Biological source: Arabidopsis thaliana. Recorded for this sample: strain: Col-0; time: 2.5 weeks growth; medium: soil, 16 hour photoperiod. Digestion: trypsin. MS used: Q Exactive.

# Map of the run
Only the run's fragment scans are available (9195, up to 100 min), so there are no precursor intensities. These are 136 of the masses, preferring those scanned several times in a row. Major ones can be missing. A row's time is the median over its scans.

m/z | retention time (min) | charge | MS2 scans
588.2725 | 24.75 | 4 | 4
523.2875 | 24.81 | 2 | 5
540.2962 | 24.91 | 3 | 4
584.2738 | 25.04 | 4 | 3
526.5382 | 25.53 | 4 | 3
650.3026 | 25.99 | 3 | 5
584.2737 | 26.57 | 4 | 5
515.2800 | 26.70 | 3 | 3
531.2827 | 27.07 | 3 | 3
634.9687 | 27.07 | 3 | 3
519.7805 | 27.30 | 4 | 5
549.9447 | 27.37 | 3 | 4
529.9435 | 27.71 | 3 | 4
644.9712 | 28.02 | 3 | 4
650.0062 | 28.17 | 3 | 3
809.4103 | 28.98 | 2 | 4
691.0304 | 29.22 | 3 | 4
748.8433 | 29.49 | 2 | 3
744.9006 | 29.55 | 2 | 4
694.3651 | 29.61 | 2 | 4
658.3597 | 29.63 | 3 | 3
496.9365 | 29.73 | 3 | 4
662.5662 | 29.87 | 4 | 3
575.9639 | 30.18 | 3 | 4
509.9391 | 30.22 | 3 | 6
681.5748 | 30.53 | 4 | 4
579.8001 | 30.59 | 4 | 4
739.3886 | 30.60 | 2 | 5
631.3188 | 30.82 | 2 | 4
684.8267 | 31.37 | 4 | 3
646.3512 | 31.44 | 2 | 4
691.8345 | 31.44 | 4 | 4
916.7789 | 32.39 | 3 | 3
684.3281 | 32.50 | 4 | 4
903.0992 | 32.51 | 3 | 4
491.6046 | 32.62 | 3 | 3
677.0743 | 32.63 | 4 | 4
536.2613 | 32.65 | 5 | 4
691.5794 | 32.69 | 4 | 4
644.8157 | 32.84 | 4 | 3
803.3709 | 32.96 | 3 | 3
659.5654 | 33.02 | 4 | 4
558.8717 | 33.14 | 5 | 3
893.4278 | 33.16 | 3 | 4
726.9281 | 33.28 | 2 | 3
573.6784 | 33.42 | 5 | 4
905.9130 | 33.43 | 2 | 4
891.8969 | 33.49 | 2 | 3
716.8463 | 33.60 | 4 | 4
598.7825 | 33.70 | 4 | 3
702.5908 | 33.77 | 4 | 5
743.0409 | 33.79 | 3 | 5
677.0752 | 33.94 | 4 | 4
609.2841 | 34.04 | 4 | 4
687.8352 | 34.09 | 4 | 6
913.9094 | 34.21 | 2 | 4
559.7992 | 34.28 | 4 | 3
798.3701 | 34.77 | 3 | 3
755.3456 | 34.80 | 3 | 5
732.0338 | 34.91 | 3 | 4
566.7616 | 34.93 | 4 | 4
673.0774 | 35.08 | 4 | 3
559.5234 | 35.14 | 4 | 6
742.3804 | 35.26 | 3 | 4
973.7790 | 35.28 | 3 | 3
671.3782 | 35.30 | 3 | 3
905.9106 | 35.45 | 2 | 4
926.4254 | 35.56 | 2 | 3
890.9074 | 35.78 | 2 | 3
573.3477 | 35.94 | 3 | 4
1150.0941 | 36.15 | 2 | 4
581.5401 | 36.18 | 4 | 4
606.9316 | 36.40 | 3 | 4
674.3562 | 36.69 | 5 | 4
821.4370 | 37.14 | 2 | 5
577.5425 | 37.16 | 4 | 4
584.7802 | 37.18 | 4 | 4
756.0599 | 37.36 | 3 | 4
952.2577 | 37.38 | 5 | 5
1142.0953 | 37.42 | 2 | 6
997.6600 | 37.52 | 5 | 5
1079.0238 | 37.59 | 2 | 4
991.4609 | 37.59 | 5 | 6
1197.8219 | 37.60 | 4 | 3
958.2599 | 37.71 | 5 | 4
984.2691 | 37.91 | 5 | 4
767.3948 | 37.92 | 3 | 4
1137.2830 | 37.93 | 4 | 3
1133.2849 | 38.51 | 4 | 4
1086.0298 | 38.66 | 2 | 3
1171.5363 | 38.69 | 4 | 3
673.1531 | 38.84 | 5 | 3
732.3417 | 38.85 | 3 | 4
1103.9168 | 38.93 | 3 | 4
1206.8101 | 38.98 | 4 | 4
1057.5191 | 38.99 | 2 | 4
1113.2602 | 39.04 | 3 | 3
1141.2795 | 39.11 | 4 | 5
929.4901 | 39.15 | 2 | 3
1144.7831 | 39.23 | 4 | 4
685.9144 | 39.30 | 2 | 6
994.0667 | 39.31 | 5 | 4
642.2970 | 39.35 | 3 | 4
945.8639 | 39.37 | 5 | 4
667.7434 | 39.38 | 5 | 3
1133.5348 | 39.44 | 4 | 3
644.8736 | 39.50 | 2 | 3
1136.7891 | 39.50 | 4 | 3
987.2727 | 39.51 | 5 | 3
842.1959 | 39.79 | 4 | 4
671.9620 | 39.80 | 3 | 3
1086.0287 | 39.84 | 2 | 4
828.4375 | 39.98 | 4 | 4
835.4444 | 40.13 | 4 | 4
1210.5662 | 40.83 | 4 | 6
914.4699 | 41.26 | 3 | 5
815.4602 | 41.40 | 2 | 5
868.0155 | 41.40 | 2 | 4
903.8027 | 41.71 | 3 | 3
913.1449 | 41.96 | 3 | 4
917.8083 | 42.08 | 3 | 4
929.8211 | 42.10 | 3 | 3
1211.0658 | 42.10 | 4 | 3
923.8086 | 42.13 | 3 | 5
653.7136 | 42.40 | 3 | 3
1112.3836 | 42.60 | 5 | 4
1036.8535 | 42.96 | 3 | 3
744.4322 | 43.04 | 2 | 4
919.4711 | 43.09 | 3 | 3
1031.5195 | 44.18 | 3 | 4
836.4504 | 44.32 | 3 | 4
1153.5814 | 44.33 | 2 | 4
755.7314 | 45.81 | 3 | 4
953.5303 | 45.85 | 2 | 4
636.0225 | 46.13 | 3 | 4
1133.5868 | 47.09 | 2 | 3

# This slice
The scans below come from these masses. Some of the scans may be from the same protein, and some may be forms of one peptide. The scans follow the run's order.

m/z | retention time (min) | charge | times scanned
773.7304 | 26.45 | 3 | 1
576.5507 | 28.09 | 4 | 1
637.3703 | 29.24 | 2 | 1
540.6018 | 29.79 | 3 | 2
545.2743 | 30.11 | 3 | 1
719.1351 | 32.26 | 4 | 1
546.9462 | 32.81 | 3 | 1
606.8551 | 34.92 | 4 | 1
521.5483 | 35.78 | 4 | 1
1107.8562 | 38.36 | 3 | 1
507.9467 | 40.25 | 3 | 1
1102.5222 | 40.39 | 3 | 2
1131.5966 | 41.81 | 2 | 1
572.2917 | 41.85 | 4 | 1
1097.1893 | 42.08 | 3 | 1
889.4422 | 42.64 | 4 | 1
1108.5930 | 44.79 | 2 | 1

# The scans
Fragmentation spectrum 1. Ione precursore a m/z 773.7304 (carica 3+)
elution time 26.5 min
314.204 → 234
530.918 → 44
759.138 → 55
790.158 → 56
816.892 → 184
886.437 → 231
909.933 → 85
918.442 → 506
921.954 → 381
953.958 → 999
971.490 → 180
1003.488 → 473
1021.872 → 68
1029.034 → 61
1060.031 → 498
Fragment annotation: y16^2 = 918.442, y17^2 +A = 953.958, y18^2 +V = 1003.488, y19^2 +I = 1060.031, b3 +SII = 314.204, y16-CH4SO^2 = 886.437, y16-NH3^2 = 909.933, y17-CH4SO^2 = 921.954, y18-CH4SO^2 = 971.490
Peptide candidates:
1. SIIVAGFAESKKDHGNEM[Oxidation]IEK (60%)

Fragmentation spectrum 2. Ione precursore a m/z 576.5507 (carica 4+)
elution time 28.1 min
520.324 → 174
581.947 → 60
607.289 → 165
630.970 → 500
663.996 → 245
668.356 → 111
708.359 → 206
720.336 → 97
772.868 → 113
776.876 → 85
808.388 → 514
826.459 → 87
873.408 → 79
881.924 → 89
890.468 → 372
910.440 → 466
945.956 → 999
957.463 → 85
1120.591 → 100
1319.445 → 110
Fragment annotation: y8 = 957.463, y12^2 = 708.359, y13^2 +E = 772.868, y14^2 +A = 808.388, y15^2 +F = 881.924, y16^2 +G = 910.440, y16^3 = 607.289, y17^2 +A = 945.956, y17^3 = 630.970, y18^3 +V = 663.996, y15-NH3^2 = 873.408
Peptide candidates:
1. SIIVAGFAESKKDHGNEMIEK (90%)

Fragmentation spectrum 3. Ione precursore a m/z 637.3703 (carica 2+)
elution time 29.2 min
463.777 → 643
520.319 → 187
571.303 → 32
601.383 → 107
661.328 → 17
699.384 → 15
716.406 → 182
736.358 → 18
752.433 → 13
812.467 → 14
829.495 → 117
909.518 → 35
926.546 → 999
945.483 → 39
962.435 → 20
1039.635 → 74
Fragment annotation: y5 = 601.383, y6 +D = 716.406, y7 +I = 829.495, y8 +P = 926.546, y8^2 = 463.777, y9 +L = 1039.635, y9^2 = 520.319, y6-NH3 = 699.384, y7-NH3 = 812.467, y8-NH3 = 909.518
Peptide candidates:
1. YALPIDNKAIR (99%)

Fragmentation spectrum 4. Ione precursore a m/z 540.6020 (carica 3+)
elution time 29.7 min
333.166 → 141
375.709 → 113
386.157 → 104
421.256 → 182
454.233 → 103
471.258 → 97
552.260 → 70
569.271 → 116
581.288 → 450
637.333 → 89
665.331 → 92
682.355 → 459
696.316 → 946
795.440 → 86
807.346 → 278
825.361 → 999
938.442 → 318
Fragment annotation: y3 +VFR = 421.256, y4 +C[Carbamidomethyl] = 581.288, y5 +D = 696.316, y6 +E = 825.361, y7 +I = 938.442, b4 = 471.258, b6 +PN = 682.355, b7 +I = 795.440, y6-H2O = 807.346, b4-NH3 = 454.233, b6-NH3 = 665.331, b6-NH3^2 = 333.166
Peptide candidates:
1. IKDNPNIEDC[Carbamidomethyl]VFR (99%)

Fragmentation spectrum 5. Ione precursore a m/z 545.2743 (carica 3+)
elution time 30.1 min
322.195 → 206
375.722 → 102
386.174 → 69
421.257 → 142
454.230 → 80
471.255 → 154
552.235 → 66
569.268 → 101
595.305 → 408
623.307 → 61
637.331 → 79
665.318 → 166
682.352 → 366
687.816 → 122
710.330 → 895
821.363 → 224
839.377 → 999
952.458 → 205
Against scan 4, this peptide measures about 14.02 Da heavier. Recurring here: that scan's b4, b6 and y3. Shifted by that mass: that scan's y4 to 595.305, y5 to 710.330, y6 to 839.377, y7 to 952.458.
Fragment annotation: y3 +VFR = 421.257, y4 +C[Propionamide] = 595.305, y5 +D = 710.330, y6 +E = 839.377, y7 +I = 952.458, b4 = 471.255, b6 +PN = 682.352, y6-H2O = 821.363, y11-H2O^2 = 687.816, b4-NH3 = 454.230
Peptide candidates:
1. IKDNPNIEDC[Propionamide]VFR (90%)

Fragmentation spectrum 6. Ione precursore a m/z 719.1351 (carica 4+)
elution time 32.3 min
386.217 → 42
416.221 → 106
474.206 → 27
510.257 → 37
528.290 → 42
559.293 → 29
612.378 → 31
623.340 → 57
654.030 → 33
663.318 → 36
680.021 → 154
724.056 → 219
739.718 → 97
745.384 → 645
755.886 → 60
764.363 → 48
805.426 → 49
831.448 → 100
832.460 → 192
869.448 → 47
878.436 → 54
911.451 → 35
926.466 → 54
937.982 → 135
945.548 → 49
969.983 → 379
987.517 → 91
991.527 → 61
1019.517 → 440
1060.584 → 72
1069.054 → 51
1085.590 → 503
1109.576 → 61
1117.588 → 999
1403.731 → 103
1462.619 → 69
Fragment annotation: y4 = 528.290, y6^2 +M[Oxidation]R = 416.221, y12^2 = 755.886, y13^2 +V = 805.426, y14^2 +Q = 869.448, y15^2 +N = 926.466, y16^2 +S = 969.983, y17^2 +V = 1019.517, y17^3 = 680.021, y18^2 +V = 1069.054, y19^2 +P = 1117.588, y19^3 = 745.384, y16-CH4SO^2 = 937.982, y17-CH4SO^2 = 987.517, b5-NH3 = 510.257, b6-NH3 = 623.340
Peptide candidates:
1. ILENGIPVVSNQVQHSIVDM[Oxidation]RPQQR (90%)

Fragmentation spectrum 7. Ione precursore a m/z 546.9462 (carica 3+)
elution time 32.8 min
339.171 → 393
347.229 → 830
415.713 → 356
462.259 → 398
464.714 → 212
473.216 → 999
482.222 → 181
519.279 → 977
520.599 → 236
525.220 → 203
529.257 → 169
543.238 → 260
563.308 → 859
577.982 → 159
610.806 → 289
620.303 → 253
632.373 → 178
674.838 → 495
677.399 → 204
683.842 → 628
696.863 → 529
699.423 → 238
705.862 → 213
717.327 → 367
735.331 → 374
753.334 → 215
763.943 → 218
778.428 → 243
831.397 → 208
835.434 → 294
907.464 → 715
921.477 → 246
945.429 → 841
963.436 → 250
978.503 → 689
Fragment annotation: y3 +SLK = 347.229, y4 +D = 462.259, y5 +T = 563.308, y9^2 = 529.257, y12^2 +QKP = 705.862, b8 = 963.436, b8^2 = 482.222, y12-H2O^2 = 696.863, b3-H2O = 339.171, b6-H2O = 677.399, b7-NH3 = 831.397, b8-H2O = 945.429, b8-H2O^2 = 473.216
Peptide candidates:
1. EVQKPLEDITDSLK and an aluminium ion in place of three protons (+23.958 Da), position not fixed by the fragments (40%)

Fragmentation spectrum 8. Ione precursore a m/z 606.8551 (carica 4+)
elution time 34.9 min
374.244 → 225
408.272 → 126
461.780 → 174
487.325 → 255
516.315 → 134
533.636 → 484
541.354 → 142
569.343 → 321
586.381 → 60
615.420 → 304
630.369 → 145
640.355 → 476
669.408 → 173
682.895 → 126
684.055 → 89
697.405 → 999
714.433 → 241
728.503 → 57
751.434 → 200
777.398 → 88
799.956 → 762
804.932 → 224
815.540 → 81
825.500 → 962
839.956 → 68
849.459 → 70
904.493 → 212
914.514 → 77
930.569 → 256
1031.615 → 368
Fragment annotation: y4 = 374.244, y5 +I = 487.325, y6 +K = 615.420, y7 +L = 728.503, y8 +S = 815.540, y8^2 = 408.272, y9 +D = 930.569, y10 +T = 1031.615, y10^2 = 516.315, y12^2 +DI = 630.369, y14^2 +LE = 751.434, y15^2 +P = 799.956, y15^3 = 533.636, b5 = 569.343, b6 +Q = 697.405, b7 +K = 825.500, b8^2 +P = 461.780, b11^2 +LED = 640.355, b14^2 +ITD = 804.932, b18^3 = 684.055, a6 = 669.408
Peptide candidates:
1. AIREVQKPLEDITDSLKIAGVK at M+1 (99%)

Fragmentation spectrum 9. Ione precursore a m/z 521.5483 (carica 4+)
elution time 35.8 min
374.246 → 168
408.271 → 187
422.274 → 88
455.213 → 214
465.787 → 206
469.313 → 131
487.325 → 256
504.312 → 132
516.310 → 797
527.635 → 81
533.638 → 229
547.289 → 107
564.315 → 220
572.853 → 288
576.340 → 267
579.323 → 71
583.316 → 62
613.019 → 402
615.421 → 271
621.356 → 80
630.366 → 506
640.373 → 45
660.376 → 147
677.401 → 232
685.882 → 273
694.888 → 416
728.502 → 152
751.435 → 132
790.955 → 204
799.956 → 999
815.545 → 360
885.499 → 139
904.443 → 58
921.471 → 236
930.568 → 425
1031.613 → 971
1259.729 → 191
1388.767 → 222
Fragment annotation: y4 = 374.246, y5 +I = 487.325, y6 +K = 615.421, y7 +L = 728.502, y8 +S = 815.545, y8^2 = 408.271, y9 +D = 930.568, y9^2 = 465.787, y10 +T = 1031.613, y10^2 = 516.310, y11^2 +I = 572.853, y12 +D = 1259.729, y12^2 = 630.366, y13 +E = 1388.767, y13^2 = 694.888, y14^2 +L = 751.435, y15^2 +P = 799.956, y15^3 = 533.638, y16^3 +K = 576.340, y12-H2O^2 = 621.356, y13-H2O^2 = 685.882, y15-H2O^2 = 790.955, b5-H2O = 564.315, b6-H2O = 677.401, b8-H2O = 921.471, internal PLED = 455.213
Peptide candidates:
1. EVQKPLEDITDSLKIAGVK (99%)

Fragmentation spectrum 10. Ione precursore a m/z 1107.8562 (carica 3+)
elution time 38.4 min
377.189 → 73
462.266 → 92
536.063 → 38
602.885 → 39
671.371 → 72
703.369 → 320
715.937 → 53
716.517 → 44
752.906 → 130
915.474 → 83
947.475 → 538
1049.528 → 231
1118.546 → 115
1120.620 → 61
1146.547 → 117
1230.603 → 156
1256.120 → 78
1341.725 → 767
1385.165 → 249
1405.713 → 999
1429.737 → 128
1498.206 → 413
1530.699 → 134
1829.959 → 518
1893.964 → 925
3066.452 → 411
Fragment annotation: y11 = 1405.713, y11^2 = 703.369, y12^2 +V = 752.906, y15 +PYE = 1893.964, y15^2 = 947.475, y17^2 +GF = 1049.528, b4 = 377.189, y11-CH4SO = 1341.725, y11-CH4SO^2 = 671.371, y15-CH4SO = 1829.959
Peptide candidates:
1. YVGGIEEDM[Oxidation]VDGFPYEVPEEYRNM[Oxidation]PLLK (60%)

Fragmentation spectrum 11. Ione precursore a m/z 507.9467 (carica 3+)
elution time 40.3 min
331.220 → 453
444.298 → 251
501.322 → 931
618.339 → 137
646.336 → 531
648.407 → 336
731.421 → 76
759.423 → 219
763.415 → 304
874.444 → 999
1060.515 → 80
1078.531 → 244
Fragment annotation: y4 = 444.298, y5 +G = 501.322, y7 +DF = 763.415, b6 = 646.336, b7 +L = 759.423, b8 +D = 874.444, b10 +FG = 1078.531, b10-H2O = 1060.515, a6 = 618.339, a7 = 731.421
Peptide candidates:
1. DGRIGFLDFGIVGR (90%)

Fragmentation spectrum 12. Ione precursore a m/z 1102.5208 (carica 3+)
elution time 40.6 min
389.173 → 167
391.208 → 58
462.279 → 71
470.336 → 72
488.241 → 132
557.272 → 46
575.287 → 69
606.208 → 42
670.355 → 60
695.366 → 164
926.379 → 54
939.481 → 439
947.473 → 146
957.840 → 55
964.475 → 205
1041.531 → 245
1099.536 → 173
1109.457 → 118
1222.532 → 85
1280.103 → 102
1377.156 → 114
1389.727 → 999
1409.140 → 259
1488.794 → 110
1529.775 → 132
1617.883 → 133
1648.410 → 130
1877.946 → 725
Fragment annotation: y4 = 470.336, y11 = 1389.727, y11^2 = 695.366, y12 +V = 1488.794, y15 +PYE = 1877.946, y15^2 = 939.481, y17^2 +GF = 1041.531
Peptide candidates:
1. YVGGIEEDM[Oxidation]VDGFPYEVPEEYRNMPLLK (60%)

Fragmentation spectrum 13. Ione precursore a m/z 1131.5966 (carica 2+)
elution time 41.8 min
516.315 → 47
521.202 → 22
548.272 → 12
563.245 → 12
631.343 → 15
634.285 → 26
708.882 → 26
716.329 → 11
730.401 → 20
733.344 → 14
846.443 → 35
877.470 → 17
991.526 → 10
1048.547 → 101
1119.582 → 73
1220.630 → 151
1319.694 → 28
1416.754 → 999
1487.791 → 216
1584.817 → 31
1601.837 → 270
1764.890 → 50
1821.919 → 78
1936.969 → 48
Fragment annotation: y4 = 516.315, y5 +D = 631.343, y7 +FV = 877.470, y8 +N = 991.526, y9 +G = 1048.547, y10 +A = 1119.582, y11 +T = 1220.630, y12 +V = 1319.694, y13 +P = 1416.754, y13^2 = 708.882, y14 +A = 1487.791, y15 +N = 1601.837, y16 +Y = 1764.890, y17 +G = 1821.919, y18 +D = 1936.969, b8 = 846.443, y15-NH3 = 1584.817
Peptide candidates:
1. IVLDGYNAPVTAGNFVDLVER (99%)

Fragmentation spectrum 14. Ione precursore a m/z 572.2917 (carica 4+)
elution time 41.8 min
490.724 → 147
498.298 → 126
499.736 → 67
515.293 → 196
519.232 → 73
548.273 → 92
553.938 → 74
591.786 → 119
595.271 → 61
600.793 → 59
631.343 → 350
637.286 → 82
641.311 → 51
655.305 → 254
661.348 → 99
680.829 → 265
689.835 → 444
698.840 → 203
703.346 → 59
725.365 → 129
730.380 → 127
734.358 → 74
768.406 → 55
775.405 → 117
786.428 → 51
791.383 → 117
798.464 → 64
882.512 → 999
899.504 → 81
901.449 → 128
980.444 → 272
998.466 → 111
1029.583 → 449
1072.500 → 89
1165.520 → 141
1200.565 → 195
Fragment annotation: y5 = 655.305, y7 +FV = 901.449, y9 +GN = 1072.500, b5 = 498.298, b6 +Y = 661.348, b7 +N = 775.405, y5-H2O = 637.286, y8-NH3 = 998.466, y8-NH3^2 = 499.736
Peptide candidates:
1. IVLDGYNAPVTAGNFVDLVER plus an aluminium ion in place of three protons (+23.958 Da), site not determined (40%)

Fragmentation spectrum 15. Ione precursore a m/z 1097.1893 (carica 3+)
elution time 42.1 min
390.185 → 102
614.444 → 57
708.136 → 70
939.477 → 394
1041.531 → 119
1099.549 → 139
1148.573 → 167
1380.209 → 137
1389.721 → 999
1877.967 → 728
Fragment annotation: y11 = 1389.721, y15 = 1877.967, y15^2 = 939.477, y17^2 +GF = 1041.531, y19^2 +VD = 1148.573
Peptide candidates:
1. YVGGIEEDMVDGFPYEVPEEYRNMPLLK (60%)

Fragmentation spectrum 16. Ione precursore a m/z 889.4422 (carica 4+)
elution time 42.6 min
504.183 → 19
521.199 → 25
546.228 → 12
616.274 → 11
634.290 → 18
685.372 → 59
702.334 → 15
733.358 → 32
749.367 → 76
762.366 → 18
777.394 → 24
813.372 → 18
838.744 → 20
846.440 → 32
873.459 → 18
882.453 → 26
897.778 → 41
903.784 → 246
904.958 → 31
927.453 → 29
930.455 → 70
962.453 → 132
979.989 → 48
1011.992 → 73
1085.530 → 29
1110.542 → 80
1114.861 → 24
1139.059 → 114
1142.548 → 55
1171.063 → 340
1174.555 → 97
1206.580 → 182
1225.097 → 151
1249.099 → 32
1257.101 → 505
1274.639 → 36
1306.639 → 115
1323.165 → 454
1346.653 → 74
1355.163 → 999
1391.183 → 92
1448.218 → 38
Fragment annotation: y6 = 749.367, y15^2 = 962.453, y16^2 +V = 1011.992, y17^2 +F = 1085.530, y18^2 +N = 1142.548, y19^2 +G = 1171.063, y20^2 +A = 1206.580, y21^2 +T = 1257.101, y22^2 +V = 1306.639, y23^2 +P = 1355.163, y23^3 = 903.784, y24^3 +A = 927.453, y29^3 = 1114.861, b8 = 846.440, y15-CH4SO^2 = 930.455, y16-CH4SO^2 = 979.989, y19-CH4SO^2 = 1139.059, y21-CH4SO^2 = 1225.097, y22-CH4SO^2 = 1274.639, y23-CH4SO^2 = 1323.165, y23-NH3^2 = 1346.653
Peptide candidates:
1. IVLDGYNAPVTAGNFVDLVERHFYDGM[Oxidation]EIQR (90%)

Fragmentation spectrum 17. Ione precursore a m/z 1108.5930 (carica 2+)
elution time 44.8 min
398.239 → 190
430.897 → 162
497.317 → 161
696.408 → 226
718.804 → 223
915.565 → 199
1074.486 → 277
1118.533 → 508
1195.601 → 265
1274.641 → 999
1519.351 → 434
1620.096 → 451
Fragment annotation: y10 = 1118.533, y12 +GV = 1274.641, b4 = 398.239, b5 +V = 497.317, b7 +QA = 696.408
Peptide candidates:
1. LVQGVQAFVGVGGEWLNDLSK (90%)

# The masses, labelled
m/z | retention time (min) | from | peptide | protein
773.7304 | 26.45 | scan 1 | SIIVAGFAESKKDHGNEM[Oxidation]IEK (uncertain) | CYP38, if the peptide is right
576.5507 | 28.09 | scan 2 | SIIVAGFAESKKDHGNEMIEK | CYP38
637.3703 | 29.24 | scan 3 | YALPIDNKAIR | CYP38
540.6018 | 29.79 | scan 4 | IKDNPNIEDC[Carbamidomethyl]VFR | CYP38
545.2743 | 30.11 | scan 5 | IKDNPNIEDC[Propionamide]VFR | CYP38
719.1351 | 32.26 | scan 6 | ILENGIPVVSNQVQHSIVDM[Oxidation]RPQQR | hypothetical protein (A0A7G2EEC1)
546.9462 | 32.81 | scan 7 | EVQKPLEDITDSLK plus an aluminium ion in place of three protons (+23.958 Da), site not determined (only a guess) | CYP38, if the peptide is right
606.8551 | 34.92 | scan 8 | AIREVQKPLEDITDSLKIAGVK at M+1 | CYP38
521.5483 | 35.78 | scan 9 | EVQKPLEDITDSLKIAGVK | CYP38
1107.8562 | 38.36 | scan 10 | YVGGIEEDM[Oxidation]VDGFPYEVPEEYRNM[Oxidation]PLLK (uncertain) | CYP38, if the peptide is right
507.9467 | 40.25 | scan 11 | DGRIGFLDFGIVGR | At5g05200
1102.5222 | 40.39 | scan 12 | YVGGIEEDM[Oxidation]VDGFPYEVPEEYRNMPLLK (uncertain) | CYP38, if the peptide is right
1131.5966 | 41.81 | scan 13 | IVLDGYNAPVTAGNFVDLVER | CYP38
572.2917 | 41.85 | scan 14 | IVLDGYNAPVTAGNFVDLVER plus an aluminium ion in place of three protons (+23.958 Da), site not determined (only a guess) | CYP38, if the peptide is right
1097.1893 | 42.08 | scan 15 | YVGGIEEDMVDGFPYEVPEEYRNMPLLK (uncertain) | CYP38, if the peptide is right
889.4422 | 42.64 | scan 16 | IVLDGYNAPVTAGNFVDLVERHFYDGM[Oxidation]EIQR | CYP38
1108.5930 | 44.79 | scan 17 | LVQGVQAFVGVGGEWLNDLSK | At5g05200

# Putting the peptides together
- Scans 2, 3, 4, 5, 8, 9, 13 and 16: 7 peptides of Peptidyl-prolyl cis-trans isomerase CYP38, chloroplastic (CYP38, Q9SSA5). These scans cover residues 109-138, 159-179 and 247-290 of its 437 residues. Scans 1, 7, 10, 12, 14 and 15 may belong here too.
- Scans 11 and 17: 2 peptides of Uncharacterized aarF domain-containing protein kinase At5g05200, chloroplastic (At5g05200, Q9ASX5). These scans cover residues 87-107 and 373-386 of its 540 residues.